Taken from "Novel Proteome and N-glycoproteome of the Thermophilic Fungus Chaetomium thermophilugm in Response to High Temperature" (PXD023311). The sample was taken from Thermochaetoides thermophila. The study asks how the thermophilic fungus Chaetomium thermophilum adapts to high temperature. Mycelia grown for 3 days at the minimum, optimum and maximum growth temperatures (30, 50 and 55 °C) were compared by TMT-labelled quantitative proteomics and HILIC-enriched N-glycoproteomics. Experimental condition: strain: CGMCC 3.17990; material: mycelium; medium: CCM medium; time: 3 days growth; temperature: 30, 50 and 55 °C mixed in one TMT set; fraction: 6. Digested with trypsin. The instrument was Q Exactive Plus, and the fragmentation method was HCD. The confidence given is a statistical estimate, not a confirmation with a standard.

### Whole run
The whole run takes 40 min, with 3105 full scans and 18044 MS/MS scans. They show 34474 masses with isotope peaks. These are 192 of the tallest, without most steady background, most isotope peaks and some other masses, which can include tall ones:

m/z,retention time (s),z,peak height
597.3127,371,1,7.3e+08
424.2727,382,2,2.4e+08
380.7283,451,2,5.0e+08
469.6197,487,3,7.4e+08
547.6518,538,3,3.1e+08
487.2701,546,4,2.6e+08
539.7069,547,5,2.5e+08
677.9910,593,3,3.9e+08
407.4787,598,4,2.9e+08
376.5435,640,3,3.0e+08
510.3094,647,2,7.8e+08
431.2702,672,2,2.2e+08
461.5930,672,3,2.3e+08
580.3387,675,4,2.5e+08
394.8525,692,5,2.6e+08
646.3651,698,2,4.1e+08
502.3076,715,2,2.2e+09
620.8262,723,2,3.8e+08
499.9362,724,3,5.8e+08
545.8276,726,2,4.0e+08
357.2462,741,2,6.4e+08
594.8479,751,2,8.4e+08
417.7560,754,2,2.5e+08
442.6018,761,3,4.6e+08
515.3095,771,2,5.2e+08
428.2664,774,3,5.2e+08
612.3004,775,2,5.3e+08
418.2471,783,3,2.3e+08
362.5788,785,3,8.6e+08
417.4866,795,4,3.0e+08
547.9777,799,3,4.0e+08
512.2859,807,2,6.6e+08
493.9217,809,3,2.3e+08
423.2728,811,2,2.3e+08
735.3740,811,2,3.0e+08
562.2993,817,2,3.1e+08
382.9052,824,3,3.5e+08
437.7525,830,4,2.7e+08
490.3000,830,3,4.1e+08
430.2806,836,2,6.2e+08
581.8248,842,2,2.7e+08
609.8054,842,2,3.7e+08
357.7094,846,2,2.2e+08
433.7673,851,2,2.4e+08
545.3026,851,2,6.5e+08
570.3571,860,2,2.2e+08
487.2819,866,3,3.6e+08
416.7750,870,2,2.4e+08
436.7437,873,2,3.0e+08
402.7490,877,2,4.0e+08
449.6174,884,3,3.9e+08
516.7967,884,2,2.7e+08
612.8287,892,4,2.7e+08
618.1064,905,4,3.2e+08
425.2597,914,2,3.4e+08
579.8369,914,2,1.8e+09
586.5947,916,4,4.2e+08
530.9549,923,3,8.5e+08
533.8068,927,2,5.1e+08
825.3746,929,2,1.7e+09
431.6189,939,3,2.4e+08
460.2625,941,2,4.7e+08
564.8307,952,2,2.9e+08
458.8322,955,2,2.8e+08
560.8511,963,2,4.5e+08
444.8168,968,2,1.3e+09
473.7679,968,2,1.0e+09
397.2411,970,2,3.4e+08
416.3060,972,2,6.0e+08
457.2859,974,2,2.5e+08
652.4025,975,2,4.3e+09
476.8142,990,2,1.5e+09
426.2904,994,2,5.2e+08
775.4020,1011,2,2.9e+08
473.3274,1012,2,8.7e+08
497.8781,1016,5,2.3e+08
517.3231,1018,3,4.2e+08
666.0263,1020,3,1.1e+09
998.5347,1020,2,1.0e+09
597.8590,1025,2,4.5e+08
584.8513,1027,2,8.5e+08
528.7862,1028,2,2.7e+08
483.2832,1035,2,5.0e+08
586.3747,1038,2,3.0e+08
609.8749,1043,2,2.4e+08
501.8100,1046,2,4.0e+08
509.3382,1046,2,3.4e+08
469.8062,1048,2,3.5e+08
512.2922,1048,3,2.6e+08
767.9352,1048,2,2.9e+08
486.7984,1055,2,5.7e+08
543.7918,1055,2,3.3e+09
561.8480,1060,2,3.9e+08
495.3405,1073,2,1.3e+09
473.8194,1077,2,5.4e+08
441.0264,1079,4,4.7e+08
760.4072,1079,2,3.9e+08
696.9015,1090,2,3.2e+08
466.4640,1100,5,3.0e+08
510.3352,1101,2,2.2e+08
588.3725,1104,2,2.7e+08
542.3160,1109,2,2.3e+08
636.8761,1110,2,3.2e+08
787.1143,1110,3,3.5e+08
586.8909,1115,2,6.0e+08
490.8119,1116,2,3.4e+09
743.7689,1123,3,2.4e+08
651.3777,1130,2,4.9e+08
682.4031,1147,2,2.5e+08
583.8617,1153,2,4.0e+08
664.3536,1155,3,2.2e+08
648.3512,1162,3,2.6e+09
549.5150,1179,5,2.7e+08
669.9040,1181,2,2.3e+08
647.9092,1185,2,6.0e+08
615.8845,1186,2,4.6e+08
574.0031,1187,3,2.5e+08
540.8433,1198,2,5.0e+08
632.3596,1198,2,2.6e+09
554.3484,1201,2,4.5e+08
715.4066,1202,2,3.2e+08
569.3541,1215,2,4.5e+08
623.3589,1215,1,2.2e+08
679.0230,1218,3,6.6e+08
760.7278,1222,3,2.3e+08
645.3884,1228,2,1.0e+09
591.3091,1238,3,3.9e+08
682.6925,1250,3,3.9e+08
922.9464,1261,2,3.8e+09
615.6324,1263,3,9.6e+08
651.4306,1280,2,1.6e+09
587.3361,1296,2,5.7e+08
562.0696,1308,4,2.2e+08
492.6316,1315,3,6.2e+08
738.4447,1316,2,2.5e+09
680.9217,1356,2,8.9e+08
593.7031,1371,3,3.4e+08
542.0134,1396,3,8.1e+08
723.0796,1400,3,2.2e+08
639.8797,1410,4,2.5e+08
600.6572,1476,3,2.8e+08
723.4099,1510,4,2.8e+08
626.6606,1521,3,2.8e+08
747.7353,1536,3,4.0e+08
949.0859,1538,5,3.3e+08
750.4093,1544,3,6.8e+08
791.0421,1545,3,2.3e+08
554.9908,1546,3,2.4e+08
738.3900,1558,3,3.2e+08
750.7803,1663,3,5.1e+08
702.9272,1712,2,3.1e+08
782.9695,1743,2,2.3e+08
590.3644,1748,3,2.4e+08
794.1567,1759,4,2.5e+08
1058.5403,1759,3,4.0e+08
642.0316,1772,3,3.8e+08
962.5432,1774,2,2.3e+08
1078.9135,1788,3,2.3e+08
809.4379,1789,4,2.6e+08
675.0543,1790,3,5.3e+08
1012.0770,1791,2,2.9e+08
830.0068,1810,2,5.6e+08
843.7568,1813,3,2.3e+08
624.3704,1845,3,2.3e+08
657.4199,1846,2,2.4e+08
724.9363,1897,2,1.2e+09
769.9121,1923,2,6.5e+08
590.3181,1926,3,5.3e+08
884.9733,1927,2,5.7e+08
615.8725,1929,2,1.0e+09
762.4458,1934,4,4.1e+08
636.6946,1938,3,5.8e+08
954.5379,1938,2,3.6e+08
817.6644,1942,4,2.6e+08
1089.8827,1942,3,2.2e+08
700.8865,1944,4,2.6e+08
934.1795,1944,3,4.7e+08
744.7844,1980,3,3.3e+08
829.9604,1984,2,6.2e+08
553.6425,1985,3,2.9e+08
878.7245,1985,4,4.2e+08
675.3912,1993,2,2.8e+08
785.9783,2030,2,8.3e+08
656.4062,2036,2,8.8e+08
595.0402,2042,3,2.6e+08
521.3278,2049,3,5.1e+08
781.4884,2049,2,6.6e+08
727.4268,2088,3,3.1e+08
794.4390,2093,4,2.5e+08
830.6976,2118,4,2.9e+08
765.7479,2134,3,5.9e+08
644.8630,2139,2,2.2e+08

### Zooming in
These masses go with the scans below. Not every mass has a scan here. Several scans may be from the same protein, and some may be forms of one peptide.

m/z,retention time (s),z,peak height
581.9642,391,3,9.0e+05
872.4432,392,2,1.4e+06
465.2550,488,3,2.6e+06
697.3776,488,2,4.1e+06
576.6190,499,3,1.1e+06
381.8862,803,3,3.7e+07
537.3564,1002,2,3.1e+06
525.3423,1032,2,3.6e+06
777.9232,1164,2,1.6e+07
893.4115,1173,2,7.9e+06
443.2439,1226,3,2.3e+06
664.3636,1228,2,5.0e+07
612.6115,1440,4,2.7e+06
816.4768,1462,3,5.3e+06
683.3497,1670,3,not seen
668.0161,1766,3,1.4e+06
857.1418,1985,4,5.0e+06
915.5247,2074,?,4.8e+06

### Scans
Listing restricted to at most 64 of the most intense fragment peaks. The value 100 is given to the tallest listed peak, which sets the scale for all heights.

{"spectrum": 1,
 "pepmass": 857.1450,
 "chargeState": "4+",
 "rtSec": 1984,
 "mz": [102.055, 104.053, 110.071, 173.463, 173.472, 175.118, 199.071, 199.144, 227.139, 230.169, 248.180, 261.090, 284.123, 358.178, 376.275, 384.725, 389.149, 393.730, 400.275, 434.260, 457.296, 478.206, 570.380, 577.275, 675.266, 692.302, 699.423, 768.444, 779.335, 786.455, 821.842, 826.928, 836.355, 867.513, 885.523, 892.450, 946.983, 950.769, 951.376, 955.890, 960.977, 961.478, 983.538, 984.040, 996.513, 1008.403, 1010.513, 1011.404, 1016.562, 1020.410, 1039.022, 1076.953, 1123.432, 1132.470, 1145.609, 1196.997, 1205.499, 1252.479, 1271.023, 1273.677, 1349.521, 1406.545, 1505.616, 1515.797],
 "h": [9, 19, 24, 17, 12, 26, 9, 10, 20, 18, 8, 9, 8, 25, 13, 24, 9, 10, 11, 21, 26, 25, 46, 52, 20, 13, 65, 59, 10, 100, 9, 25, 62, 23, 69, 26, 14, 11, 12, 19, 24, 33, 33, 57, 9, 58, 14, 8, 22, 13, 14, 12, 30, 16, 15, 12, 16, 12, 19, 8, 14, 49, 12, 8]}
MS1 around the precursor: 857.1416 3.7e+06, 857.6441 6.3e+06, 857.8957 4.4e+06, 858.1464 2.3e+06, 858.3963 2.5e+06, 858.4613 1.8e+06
Suggested sequence: (+229.16)-AVGLESVMEQLEHMHVGPEDGDGSDVGMDR [confident]
Peak assignments: Imm-E 102.055, Imm-M 104.053, Imm-H 110.071, y_1 175.118, tag ion 230.169, internal ME 261.090, internal GPE 284.123, internal MEQ 389.149, b_2 400.275, b_3 457.296, y_4 478.206, b_4 570.380, y_5 577.275, y_13(2+) 675.266, y_6 692.302, b_5 699.423, b_6-H2O 768.444, y_7 779.335, b_6 786.455, y_16(2+) 821.842, b_13(2+) 826.928, y_8 836.355, b_7-H2O 867.513, b_7 885.523, b_14(2+) 892.450, y_9 951.376, y_18(2+) 955.890, b_15(2+) 960.977, b_15(2+) isotope 961.478, y_10 1008.403, b_16(2+) 1010.513, y_19-H2O(2+) 1011.404, b_8 1016.562, y_19(2+) 1020.410, b_17(2+) 1039.022, y_20(2+) 1076.953, y_11 1123.432, y_21-NH3(2+) 1132.470, b_9 1145.609, y_22-NH3(2+) 1196.997, y_22(2+) 1205.499, y_12 1252.479, y_23(2+) 1271.023, y_13 1349.521, y_14 1406.545, y_15 1505.616, b_12 1515.797

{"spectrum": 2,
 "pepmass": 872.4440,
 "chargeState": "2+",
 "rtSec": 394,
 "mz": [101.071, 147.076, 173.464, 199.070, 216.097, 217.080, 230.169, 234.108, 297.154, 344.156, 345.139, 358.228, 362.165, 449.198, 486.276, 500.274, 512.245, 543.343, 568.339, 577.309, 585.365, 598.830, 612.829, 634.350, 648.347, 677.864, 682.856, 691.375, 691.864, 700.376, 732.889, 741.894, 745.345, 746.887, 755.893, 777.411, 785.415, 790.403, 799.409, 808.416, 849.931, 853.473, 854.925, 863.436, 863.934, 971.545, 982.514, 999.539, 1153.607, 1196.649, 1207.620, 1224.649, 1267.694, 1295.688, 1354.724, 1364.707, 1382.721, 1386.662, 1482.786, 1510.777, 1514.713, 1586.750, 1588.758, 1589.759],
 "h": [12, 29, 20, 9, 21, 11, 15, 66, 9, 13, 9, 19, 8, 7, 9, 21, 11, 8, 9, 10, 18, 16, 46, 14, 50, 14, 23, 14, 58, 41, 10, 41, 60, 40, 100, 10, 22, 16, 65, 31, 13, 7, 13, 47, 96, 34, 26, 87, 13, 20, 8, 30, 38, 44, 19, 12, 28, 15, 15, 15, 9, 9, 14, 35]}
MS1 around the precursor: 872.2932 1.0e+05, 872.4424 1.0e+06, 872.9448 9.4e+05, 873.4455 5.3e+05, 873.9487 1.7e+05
Suggested sequence: (+229.16)-QARPTSEPGAASQSQ [confident]
Peak assignments: Imm-Q 101.071, y_1 147.076, y_2-H2O 216.097, y_2-NH3 217.080, tag ion 230.169, y_2 234.108, internal PGAA 297.154, y_3-H2O 344.156, y_3-NH3 345.139, b_1 358.228, y_3 362.165, y_4 449.198, b_7(2+) 500.274, internal PGAASQ 512.245, b_3-NH3 568.339, b_9(2+) 577.309, b_3 585.365, b_10(2+) 612.829, b_11(2+) 648.347, b_12-H2O(2+) 682.856, b_12(2+) 691.864, y_8 745.345, b_13-H2O(2+) 746.887, b_13(2+) 755.893, b_14-H2O(2+) 790.403, b_14(2+) 799.409, b_6-NH3 853.473, parent-H2O(2+) 863.436, parent-NH3(2+) 863.934, a_7 971.545, b_7-NH3 982.514, b_7 999.539, b_9 1153.607, a_10 1196.649, b_10-NH3 1207.620, b_10 1224.649, a_11 1267.694, b_11 1295.688, a_12 1354.724, b_12-H2O 1364.707, b_12 1382.721, y_14 1386.662, a_13 1482.786, b_13 1510.777

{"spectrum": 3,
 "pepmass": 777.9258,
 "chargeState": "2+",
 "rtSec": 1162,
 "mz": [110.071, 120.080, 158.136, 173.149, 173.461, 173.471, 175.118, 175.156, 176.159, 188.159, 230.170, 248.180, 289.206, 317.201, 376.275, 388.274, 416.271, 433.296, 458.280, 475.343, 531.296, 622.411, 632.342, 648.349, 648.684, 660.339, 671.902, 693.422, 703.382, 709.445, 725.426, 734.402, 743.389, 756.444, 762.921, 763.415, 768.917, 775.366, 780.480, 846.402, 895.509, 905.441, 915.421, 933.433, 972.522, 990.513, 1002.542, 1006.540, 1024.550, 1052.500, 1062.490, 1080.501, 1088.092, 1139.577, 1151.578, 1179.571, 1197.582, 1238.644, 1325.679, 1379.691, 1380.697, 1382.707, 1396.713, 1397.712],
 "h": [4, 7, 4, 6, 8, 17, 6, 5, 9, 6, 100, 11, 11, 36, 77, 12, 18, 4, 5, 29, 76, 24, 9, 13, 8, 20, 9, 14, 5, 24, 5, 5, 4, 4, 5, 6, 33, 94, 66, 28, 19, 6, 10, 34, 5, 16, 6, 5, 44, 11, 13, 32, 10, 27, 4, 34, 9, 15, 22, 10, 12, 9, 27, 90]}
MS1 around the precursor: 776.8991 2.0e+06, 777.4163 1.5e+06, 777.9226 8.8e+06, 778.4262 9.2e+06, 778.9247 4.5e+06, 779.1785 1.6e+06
Suggested sequence: (+229.16)-SVDEDASFVK(+229.16) [confident]
Peak assignments: Imm-F 120.080, tag ion 230.170, a_1 289.206, b_1 317.201, y_1 376.275, a_2 388.274, b_2 416.271, y_2 475.343, b_3 531.296, y_3 622.411, a_4 632.342, b_4 660.339, y_4 709.445, parent-H2O(2+) 768.917, b_5 775.366, y_5 780.480, b_6 846.402, y_6 895.509, a_7 905.441, b_7-H2O 915.421, b_7 933.433, y_7-H2O 1006.540, y_7 1024.550, b_8-H2O 1062.490, b_8 1080.501, y_8 1139.577, a_9 1151.578, b_9 1179.571, y_9 1238.644

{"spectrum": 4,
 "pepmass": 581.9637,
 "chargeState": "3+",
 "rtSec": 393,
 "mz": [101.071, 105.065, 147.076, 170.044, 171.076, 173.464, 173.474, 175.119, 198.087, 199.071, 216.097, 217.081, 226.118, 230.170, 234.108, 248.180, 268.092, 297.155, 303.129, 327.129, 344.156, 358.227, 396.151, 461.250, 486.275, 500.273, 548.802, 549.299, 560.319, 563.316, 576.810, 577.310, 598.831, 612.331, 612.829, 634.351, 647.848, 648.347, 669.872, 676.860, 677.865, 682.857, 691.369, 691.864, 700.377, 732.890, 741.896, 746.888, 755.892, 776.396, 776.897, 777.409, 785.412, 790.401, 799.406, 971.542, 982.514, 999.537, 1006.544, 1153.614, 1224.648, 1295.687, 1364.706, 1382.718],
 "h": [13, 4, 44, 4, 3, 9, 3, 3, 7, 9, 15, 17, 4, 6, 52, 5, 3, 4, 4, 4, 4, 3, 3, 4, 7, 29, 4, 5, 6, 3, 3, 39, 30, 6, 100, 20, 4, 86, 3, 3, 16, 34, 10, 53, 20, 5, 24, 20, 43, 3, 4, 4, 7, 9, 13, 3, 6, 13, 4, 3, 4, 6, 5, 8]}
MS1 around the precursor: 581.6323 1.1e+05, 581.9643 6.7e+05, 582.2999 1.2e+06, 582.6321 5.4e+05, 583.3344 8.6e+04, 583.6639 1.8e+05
Same neutral mass as scan 2, at another charge and at about the same time. Recurring here: scan 2's b_11, b_11(2+), b_12, b_12(2+), b_13(2+), b_14(2+), y_1 and y_2.
Suggested sequence: (+229.16)-QARPTSEPGAASQSQ [confident]
Peak assignments: Imm-Q 101.071, y_1 147.076, y_2-H2O 216.097, y_2-NH3 217.081, internal PGA 226.118, tag ion 230.170, y_2 234.108, internal PGAA 297.155, internal SQS 303.129, y_3-H2O 344.156, b_1 358.227, b_7(2+) 500.273, b_8(2+) 548.802, b_9(2+) 577.310, b_10(2+) 612.829, b_11(2+) 648.347, b_12-H2O(2+) 682.857, b_12(2+) 691.864, b_13-H2O(2+) 746.888, b_13(2+) 755.892, b_14-H2O(2+) 790.401, b_14(2+) 799.406, a_7 971.542, b_7-NH3 982.514, b_7 999.537, b_9 1153.614, b_10 1224.648, b_11 1295.687, b_12-H2O 1364.706, b_12 1382.718

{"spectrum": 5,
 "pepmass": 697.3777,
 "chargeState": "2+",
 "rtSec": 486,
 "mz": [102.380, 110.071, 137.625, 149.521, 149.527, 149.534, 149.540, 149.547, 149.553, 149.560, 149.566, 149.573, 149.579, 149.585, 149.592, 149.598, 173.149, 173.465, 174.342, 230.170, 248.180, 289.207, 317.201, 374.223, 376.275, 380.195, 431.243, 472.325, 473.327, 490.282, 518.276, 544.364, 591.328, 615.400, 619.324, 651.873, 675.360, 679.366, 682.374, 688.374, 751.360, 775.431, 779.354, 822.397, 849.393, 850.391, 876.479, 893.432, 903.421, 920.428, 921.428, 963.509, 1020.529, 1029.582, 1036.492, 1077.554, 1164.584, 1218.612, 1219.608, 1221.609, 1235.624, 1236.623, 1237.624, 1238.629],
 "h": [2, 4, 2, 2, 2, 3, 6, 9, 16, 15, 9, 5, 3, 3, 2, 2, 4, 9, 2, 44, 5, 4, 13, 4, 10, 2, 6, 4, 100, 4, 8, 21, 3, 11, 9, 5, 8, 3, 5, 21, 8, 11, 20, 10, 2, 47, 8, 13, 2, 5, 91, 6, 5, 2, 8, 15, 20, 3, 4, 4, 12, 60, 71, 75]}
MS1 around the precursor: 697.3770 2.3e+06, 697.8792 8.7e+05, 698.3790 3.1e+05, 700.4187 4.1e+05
Suggested sequence: (+229.16)-SGGSTC(+57.02)AAPK(+229.16) [confident]
Peak assignments: tag ion 230.170, a_1 289.207, b_1 317.201, b_2 374.223, y_1 376.275, b_3 431.243, y_2 473.327, a_4 490.282, b_4 518.276, y_3 544.364, a_5 591.328, y_4 615.400, b_5 619.324, parent-H2O(2+) 688.374, a_6 751.360, y_5 775.431, b_6 779.354, a_7 822.397, b_7 850.391, y_6 876.479, a_8 893.432, b_8-H2O 903.421, b_8 921.428, y_7 963.509, y_8 1020.529, y_9 1077.554

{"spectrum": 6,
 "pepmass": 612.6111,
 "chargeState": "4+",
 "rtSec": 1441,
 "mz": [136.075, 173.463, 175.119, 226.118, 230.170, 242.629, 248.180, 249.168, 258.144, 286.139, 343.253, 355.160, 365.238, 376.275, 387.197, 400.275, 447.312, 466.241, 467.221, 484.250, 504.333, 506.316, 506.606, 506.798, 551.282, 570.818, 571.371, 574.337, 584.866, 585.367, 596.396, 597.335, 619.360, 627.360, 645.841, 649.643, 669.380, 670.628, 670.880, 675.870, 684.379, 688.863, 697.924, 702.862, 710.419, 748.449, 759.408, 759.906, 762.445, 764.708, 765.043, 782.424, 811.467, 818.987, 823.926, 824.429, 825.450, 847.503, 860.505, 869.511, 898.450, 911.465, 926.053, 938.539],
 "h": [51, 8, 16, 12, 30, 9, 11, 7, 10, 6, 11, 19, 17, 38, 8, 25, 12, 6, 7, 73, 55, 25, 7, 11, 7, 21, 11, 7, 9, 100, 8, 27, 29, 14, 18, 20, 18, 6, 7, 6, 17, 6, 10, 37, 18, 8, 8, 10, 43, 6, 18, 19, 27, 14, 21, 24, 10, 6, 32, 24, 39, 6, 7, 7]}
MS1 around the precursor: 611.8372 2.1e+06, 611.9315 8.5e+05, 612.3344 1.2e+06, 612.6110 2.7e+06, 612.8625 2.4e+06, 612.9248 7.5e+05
Suggested sequence: (+229.16)-GLPVSEK(+229.16)PQEITILPPDR [confident]
Peak assignments: y_1 175.119, tag ion 230.170, y_4(2+) 242.629, internal PQE 355.160, y_3 387.197, b_2 400.275, y_4-H2O 466.241, y_4-NH3 467.221, y_4 484.250, internal SEK(+229.16) 574.337, b_7(2+) 585.367, b_4 596.396, y_5 597.335, b_9(2+) 697.924, y_6 710.419, b_10(2+) 762.445, y_7 811.467, b_11(2+) 818.987, b_12-H2O(2+) 860.505, b_12(2+) 869.511, b_13(2+) 926.053

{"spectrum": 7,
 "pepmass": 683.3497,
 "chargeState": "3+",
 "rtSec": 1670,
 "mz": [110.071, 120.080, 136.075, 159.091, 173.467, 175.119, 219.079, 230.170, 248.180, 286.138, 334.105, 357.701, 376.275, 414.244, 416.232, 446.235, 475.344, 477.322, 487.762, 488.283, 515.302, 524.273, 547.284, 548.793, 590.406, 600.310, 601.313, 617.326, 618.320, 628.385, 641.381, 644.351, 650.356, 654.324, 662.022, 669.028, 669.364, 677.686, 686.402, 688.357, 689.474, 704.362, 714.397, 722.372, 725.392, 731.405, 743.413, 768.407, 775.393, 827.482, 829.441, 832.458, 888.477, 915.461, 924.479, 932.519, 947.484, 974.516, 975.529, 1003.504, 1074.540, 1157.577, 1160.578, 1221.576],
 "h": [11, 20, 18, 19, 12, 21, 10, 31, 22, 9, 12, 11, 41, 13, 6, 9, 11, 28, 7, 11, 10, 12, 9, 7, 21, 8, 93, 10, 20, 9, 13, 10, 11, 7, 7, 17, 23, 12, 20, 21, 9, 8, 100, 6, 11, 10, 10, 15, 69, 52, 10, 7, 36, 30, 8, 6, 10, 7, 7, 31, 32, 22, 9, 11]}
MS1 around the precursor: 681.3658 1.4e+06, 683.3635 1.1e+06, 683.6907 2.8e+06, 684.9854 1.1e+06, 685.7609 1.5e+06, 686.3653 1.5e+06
Suggested sequence: (+229.16)-EGANILM(+15.99)ADISAEALER [fairly confident]
Peak assignments: y_1 175.119, internal M(+15.99)A 219.079, tag ion 230.170, internal M(+15.99)AD 334.105, b_2 416.232, y_4 488.283, b_4 601.313, y_5 617.326, parent-CH4SO(3+) 662.022, a_5 686.402, y_6 688.357, b_5 714.397, y_7 775.393, b_6 827.482, y_8 888.477, b_7 974.516, y_9 1003.504, y_10 1074.540, y_11-CH4SO 1157.577, b_9 1160.578, y_11 1221.576

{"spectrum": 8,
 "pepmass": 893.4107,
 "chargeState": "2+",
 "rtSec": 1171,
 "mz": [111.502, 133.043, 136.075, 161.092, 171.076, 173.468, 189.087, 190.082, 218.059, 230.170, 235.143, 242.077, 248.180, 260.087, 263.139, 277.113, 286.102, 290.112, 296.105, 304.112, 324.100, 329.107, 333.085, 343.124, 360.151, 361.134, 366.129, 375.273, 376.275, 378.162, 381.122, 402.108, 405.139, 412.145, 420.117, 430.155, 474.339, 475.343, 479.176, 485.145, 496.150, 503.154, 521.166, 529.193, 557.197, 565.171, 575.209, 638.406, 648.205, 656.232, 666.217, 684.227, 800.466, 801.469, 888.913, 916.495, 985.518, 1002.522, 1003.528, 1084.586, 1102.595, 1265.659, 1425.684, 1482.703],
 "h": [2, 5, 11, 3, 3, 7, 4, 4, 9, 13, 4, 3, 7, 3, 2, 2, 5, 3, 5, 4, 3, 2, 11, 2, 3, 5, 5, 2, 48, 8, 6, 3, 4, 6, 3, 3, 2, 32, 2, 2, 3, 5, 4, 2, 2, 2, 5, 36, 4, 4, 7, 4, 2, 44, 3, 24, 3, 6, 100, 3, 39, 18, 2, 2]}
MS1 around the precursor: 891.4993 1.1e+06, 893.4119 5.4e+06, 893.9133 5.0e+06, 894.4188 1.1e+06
Suggested sequence: TSDGC(+57.02)YVSDYYVK(+229.16) [confident]
Peak assignments: Imm-C(cam) 133.043, Imm-Y 136.075, a_2 161.092, b_2-H2O 171.076, b_2 189.087, internal GC(+57.02) 218.059, tag ion 230.170, internal YV-CO 235.143, internal SDG-H2O 242.077, internal SDG 260.087, internal YV 263.139, b_3-H2O 286.102, internal C(+57.02)Y-CO 296.105, b_3 304.112, internal C(+57.02)Y 324.100, internal DGC(+57.02) 333.085, b_4-H2O 343.124, b_4 361.134, internal SDY 366.129, y_1 376.275, internal GC(+57.02)Y 381.122, internal SDGC(+57.02) 420.117, y_2 475.343, internal DGC(+57.02)Y 496.150, b_5-H2O 503.154, b_5 521.166, internal SDYY 529.193, y_3 638.406, a_6 656.232, b_6-H2O 666.217, b_6 684.227, y_4 801.469, y_5 916.495, y_6-H2O 985.518, y_6 1003.528, y_7-H2O 1084.586, y_7 1102.595, y_8 1265.659, y_9 1425.684, y_10 1482.703

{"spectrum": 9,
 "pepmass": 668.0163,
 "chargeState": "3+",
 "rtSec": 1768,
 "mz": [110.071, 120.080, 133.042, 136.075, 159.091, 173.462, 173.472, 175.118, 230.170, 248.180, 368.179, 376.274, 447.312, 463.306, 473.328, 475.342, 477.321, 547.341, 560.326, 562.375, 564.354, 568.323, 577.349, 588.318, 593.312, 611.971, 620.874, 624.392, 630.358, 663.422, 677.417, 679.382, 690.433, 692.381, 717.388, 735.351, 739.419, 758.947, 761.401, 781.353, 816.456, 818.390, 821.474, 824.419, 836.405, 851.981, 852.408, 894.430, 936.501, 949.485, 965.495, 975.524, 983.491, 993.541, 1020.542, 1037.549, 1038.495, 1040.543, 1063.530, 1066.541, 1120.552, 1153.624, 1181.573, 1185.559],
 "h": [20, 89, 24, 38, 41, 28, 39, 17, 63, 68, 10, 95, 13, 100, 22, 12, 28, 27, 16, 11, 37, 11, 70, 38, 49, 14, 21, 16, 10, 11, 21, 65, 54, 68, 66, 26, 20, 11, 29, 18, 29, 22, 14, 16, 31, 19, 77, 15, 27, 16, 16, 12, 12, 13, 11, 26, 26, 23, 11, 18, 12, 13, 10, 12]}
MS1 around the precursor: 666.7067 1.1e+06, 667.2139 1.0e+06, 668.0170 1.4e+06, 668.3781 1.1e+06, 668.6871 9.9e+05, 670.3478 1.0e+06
Suggested sequence: (+229.16)-SFEVC(+57.02)ITN(+0.98)MLNSK(+229.16) [confident]
Peak assignments: Imm-F 120.080, Imm-C(cam) 133.042, tag ion 230.170, y_1 376.274, y_2 463.306, y_3-NH3 560.326, y_3 577.349, b_3 593.312, y_4 690.433, b_4 692.381, y_5 821.474, a_5 824.419, b_5 852.408, y_6 936.501, b_6 965.495, y_7 1037.549, b_7 1066.541, b_8 1181.573

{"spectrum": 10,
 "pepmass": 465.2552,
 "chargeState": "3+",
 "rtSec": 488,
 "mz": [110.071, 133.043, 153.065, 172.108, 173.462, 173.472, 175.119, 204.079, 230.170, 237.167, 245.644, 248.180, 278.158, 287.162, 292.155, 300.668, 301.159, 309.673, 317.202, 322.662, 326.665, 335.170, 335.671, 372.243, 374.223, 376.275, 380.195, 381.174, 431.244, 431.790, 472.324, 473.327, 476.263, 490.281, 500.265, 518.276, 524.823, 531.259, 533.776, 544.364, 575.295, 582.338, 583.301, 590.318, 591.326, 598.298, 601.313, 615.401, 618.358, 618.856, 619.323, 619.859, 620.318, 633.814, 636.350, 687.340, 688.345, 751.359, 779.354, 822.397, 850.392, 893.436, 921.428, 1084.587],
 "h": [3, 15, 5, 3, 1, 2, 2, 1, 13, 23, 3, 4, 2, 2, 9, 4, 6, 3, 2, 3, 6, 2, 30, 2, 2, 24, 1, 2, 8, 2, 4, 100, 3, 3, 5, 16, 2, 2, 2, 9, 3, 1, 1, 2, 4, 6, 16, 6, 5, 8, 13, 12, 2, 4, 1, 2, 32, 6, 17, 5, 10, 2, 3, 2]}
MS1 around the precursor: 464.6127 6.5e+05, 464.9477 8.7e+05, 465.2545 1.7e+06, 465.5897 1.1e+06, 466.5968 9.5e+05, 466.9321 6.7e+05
Same neutral mass as scan 5, at another charge and at about the same time. The peaks in common include scan 5's b_5, b_6, b_7, b_8, y_1, y_2, y_3 and y_4.
Suggested sequence: (+229.16)-SGGSTC(+57.02)AAPK(+229.16) [confident]
Peak assignments: Imm-C(cam) 133.043, tag ion 230.170, y_2(2+) 237.167, b_1 317.202, b_2 374.223, y_1 376.275, b_3 431.244, y_2 473.327, a_4 490.281, b_4-H2O 500.265, b_4 518.276, y_3 544.364, a_5 591.326, b_5-H2O 601.313, y_4 615.401, b_5 619.323, a_6 751.359, b_6 779.354, a_7 822.397, b_7 850.392, a_8 893.436, b_8 921.428

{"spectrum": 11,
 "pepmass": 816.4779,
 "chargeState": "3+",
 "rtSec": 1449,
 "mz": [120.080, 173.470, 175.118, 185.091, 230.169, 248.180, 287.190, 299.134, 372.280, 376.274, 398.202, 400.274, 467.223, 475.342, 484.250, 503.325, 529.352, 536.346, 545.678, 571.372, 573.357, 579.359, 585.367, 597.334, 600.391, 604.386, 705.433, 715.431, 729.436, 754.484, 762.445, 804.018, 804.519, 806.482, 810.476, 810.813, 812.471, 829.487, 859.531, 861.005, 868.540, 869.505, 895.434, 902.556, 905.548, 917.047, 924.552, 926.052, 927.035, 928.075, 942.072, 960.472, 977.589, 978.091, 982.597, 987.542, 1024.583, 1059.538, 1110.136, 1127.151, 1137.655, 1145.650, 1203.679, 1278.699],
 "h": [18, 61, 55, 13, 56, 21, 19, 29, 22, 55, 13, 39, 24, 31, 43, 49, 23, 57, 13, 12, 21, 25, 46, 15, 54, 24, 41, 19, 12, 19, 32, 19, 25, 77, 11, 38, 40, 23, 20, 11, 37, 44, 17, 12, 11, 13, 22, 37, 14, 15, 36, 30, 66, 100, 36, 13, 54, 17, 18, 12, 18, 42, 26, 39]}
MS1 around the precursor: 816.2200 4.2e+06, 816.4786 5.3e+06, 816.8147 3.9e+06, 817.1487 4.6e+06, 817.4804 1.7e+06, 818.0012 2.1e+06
The same neutral mass as scan 6, in a different charge state and at about the same time. The peaks in common include scan 6's b_2, b_7(2+), b_10(2+), b_12(2+), b_13(2+), y_1, y_4 and y_5.
Suggested sequence: (+229.16)-GLPVSEK(+229.16)PQEITILPPDR [confident]
Peak assignments: y_1 175.118, tag ion 230.169, b_1 287.190, a_2 372.280, b_2 400.274, y_4-NH3 467.223, y_4 484.250, b_7(2+) 585.367, y_5 597.334, b_10(2+) 762.445, parent-H2O(3+) 810.476, parent-NH3(3+) 810.813, b_6 812.471, b_12-NH3(2+) 861.005, b_12(2+) 869.505, b_13-H2O(2+) 917.047, y_8 924.552, b_13(2+) 926.052, b_14(2+) 982.597, y_16(2+) 1024.583, y_11 1278.699

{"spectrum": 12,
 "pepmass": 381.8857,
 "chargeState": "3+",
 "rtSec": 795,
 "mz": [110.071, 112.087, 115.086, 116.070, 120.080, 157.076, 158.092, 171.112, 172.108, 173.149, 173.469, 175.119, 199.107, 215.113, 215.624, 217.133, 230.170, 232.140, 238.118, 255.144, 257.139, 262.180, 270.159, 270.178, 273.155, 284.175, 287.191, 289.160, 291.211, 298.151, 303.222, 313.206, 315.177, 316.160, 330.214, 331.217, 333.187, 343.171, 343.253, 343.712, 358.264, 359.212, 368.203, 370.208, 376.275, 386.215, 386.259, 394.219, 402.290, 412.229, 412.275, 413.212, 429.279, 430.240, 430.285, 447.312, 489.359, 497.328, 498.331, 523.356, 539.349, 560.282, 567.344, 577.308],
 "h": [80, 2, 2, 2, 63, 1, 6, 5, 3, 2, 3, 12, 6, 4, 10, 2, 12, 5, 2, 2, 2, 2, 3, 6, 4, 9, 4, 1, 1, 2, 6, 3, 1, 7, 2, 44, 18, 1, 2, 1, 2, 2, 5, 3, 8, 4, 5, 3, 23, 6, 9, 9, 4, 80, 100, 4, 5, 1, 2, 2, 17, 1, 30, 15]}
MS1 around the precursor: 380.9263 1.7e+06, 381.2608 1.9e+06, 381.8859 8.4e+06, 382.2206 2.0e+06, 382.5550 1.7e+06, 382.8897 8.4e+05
Suggested sequence: (+229.16)-TVHFPTGR [confident]
Peak assignments: Imm-H 110.071, Imm-R-NH3 112.087, Imm-F 120.080, y_1-NH3 158.092, internal PT-CO 171.112, y_1 175.119, internal PT 199.107, y_2-NH3 215.113, y_4(2+) 215.624, tag ion 230.170, y_2 232.140, b_3(2+) 284.175, y_5(2+) 289.160, a_1 303.222, y_3-H2O 315.177, y_3-NH3 316.160, b_1 331.217, y_3 333.187, a_2 402.290, y_4-H2O 412.229, b_2-H2O 412.275, y_4-NH3 413.212, y_4 430.240, b_2 430.285, a_3 539.349, y_5-NH3 560.282, b_3 567.344, y_5 577.308

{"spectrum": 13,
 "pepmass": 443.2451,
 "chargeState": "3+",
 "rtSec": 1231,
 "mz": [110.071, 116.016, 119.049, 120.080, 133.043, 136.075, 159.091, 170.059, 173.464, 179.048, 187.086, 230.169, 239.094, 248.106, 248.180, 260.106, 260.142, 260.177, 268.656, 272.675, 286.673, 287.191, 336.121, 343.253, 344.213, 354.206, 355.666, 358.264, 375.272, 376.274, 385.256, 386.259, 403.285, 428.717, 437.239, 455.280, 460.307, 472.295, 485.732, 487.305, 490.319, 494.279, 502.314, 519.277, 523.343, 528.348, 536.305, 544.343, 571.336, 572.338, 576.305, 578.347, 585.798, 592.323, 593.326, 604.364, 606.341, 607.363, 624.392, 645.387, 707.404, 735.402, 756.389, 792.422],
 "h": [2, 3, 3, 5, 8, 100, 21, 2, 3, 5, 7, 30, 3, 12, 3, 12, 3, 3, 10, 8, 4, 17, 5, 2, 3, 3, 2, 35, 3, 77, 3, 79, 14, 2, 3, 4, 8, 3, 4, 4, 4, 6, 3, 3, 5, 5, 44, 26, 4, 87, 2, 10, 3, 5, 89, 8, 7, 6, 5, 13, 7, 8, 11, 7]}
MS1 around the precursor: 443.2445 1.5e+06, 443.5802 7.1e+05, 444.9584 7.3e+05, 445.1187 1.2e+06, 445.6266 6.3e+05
Suggested sequence: (+229.16)-GVWYGC(+57.02)K(+229.16) [confident]
Peak assignments: Imm-C(cam) 133.043, Imm-Y 136.075, Imm-W 159.091, tag ion 230.169, y_2-NH3(2+) 260.142, y_2(2+) 268.656, b_1 287.191, a_2 358.264, y_1 376.274, b_2 386.259, parent-H2O(3+) 437.239, y_2-NH3 519.277, y_2 536.305, a_3 544.343, b_3 572.338, y_3-NH3 576.305, y_3 593.326, a_4 707.404, b_4 735.402, y_4 756.389, b_5 792.422

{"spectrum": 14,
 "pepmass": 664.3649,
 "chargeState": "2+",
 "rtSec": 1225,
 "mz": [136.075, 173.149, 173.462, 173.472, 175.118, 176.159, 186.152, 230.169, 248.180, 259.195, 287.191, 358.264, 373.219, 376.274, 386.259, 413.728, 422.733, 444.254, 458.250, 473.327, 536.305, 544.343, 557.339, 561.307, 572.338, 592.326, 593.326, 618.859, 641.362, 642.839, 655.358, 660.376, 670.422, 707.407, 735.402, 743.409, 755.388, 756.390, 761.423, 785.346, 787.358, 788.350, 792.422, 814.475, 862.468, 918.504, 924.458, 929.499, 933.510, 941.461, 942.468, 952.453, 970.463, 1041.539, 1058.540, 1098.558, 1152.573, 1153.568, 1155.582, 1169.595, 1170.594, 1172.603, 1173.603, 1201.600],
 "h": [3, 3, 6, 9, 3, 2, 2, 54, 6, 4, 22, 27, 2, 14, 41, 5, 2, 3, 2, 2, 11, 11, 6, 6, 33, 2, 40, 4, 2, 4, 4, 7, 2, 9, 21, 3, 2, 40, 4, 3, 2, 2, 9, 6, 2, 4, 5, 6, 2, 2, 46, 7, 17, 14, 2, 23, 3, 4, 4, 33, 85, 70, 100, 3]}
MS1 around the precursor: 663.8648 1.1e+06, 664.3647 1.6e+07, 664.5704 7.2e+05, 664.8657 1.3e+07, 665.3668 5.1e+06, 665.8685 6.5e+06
Same neutral mass as scan 13, at another charge and at about the same time. Shared peaks include scan 13's b_2, b_3, b_4, b_5, y_1, y_2, y_3 and y_4.
Suggested sequence: (+229.16)-GVWYGC(+57.02)K(+229.16) [confident]
Peak assignments: Imm-Y 136.075, tag ion 230.169, a_1 259.195, b_1 287.191, a_2 358.264, y_1 376.274, b_2 386.259, y_2 536.305, a_3 544.343, b_3 572.338, y_3 593.326, parent-H2O(2+) 655.358, a_4 707.407, b_4 735.402, y_4 756.390, b_5 792.422, a_6 924.458, y_5 942.468, b_6 952.453, y_6 1041.539
Likely co-fragmented peptide: (+229.16)-TTEVTTAEDGSLIATPR, 3+, precursor 664.35. Ions: y_1 175.118, y_3 373.219, y_4 444.254, y_5 557.339, b_3 561.307, b_4 660.376, y_6 670.422, b_5 761.423, y_8 814.475, b_6 862.468, y_9 929.499, b_7 933.510, y_10 1058.540

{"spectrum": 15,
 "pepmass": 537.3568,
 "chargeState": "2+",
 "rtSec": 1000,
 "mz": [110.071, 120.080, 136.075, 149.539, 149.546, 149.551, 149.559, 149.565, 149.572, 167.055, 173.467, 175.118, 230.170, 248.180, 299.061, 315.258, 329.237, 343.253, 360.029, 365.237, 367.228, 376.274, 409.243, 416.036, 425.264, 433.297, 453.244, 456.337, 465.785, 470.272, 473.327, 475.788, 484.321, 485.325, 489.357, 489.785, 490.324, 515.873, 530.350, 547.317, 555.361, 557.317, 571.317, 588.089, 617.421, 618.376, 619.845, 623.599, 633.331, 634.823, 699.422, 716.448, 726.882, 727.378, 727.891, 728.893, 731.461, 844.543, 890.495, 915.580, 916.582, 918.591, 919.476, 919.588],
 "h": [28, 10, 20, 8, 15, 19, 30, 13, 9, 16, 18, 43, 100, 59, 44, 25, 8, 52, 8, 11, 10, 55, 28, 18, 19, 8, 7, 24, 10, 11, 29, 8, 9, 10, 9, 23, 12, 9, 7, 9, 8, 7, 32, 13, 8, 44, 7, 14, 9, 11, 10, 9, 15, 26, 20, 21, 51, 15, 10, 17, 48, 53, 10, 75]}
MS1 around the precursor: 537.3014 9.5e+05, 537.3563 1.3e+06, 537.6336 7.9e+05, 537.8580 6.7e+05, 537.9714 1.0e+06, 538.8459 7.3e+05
Suggested sequence: (+229.16)-LLGAGGK(+229.16) [confident]
Peak assignments: tag ion 230.170, a_1 315.258, b_1 343.253, y_1 376.274, y_2 433.297, b_2 456.337, y_3 490.324, y_5 618.376, y_6 731.461

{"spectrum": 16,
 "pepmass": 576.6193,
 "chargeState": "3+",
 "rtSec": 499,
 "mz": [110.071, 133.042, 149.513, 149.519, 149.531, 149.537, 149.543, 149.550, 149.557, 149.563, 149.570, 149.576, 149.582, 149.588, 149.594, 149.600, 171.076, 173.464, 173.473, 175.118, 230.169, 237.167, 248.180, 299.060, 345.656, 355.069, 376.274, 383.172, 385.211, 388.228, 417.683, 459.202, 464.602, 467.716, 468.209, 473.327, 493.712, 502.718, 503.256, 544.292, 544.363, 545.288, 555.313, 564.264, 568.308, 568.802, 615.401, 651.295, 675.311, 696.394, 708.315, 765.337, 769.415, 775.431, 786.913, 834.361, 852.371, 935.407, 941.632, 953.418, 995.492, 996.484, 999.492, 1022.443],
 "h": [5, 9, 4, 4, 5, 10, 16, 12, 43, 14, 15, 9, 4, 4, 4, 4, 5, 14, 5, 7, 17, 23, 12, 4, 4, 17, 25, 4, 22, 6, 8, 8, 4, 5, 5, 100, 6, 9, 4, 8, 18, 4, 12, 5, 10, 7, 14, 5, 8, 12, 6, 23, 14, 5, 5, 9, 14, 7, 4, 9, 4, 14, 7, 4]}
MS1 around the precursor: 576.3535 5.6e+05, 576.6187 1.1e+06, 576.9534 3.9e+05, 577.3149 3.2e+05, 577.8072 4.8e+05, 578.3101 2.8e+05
Against scan 10, the neutral mass is about 334.09 Da heavier. Shared peaks include scan 10's y_1, y_2, y_2(2+), y_3 and y_4. Shifted by that mass: scan 10's b_1 to 651.295 (b_4 here), b_2 to 708.315 (b_5 here), b_3 to 765.337 (b_6 here), b_4 to 852.371 (b_7 here), b_5 to 953.418 (b_8 here).
Suggested sequence: (+229.16)-C(+57.02)SSSGGSTC(+57.02)AAPK(+229.16) [confident]
Peak assignments: Imm-C(cam) 133.042, tag ion 230.169, y_2(2+) 237.167, y_1 376.274, y_2 473.327, y_3 544.363, b_3 564.264, y_4 615.401, b_4 651.295, b_5 708.315, b_6 765.337, y_5 775.431, b_7-H2O 834.361, b_7 852.371, b_8-H2O 935.407, b_8 953.418

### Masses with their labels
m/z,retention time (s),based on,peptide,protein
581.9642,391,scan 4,(+229.16)-QARPTSEPGAASQSQ,Putative mRNA decapping protein (G0S8A3)
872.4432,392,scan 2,(+229.16)-QARPTSEPGAASQSQ,Putative mRNA decapping protein (G0S8A3)
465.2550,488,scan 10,(+229.16)-SGGSTC(+57.02)AAPK(+229.16),SH3b domain-containing protein (G0RZV2)
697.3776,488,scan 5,(+229.16)-SGGSTC(+57.02)AAPK(+229.16),SH3b domain-containing protein (G0RZV2)
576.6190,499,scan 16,(+229.16)-C(+57.02)SSSGGSTC(+57.02)AAPK(+229.16),SH3b domain-containing protein (G0RZV2)
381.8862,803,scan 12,(+229.16)-TVHFPTGR,Putative short-chain protein (G0S0P8)
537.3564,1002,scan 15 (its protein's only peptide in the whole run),(+229.16)-LLGAGGK(+229.16),"rRNA methyltransferase 2, mitochondrial (G0S9B4) (rests on one peptide)"
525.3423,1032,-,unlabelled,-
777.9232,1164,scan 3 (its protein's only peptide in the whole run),(+229.16)-SVDEDASFVK(+229.16),GPN-loop GTPase (G0S728) (rests on one peptide)
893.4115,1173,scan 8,TSDGC(+57.02)YVSDYYVK(+229.16),SH3b domain-containing protein (G0RZV2)
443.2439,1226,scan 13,(+229.16)-GVWYGC(+57.02)K(+229.16),Putative short-chain protein (G0S0P8)
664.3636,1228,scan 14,(+229.16)-GVWYGC(+57.02)K(+229.16),Putative short-chain protein (G0S0P8)
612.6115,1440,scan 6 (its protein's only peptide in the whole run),(+229.16)-GLPVSEK(+229.16)PQEITILPPDR,ATPase synthesis protein 25 (G0S6Z3) (rests on one peptide)
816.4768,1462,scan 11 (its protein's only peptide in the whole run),(+229.16)-GLPVSEK(+229.16)PQEITILPPDR,ATPase synthesis protein 25 (G0S6Z3) (rests on one peptide)
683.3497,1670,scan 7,(+229.16)-EGANILM(+15.99)ADISAEALER,Putative short-chain protein (G0S0P8)
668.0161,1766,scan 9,(+229.16)-SFEVC(+57.02)ITN(+0.98)MLNSK(+229.16),SH3b domain-containing protein (G0RZV2)
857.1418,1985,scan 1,(+229.16)-AVGLESVMEQLEHMHVGPEDGDGSDVGMDR,Putative mRNA decapping protein (G0S8A3)
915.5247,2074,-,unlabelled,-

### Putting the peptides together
- Scans 1, 2 and 4: 2 peptides of Putative mRNA decapping protein (CTHT_0038110, G0S8A3, Chaetomium thermophilum). These scans cover residues 277-306 and 332-346 of its 346 residues.
- Scans 5, 8, 9, 10 and 16: 4 peptides of SH3b domain-containing protein (CTHT_0004310, G0RZV2, Chaetomium thermophilum). These scans cover residues 68-80, 91-103 and 167-179 of its 263 residues.
- Scans 7, 12, 13 and 14: 3 peptides of Putative short-chain protein (CTHT_0010790, G0S0P8, Chaetomium thermophilum). These scans cover residues 33-49, 125-131 and 219-226 of its 285 residues.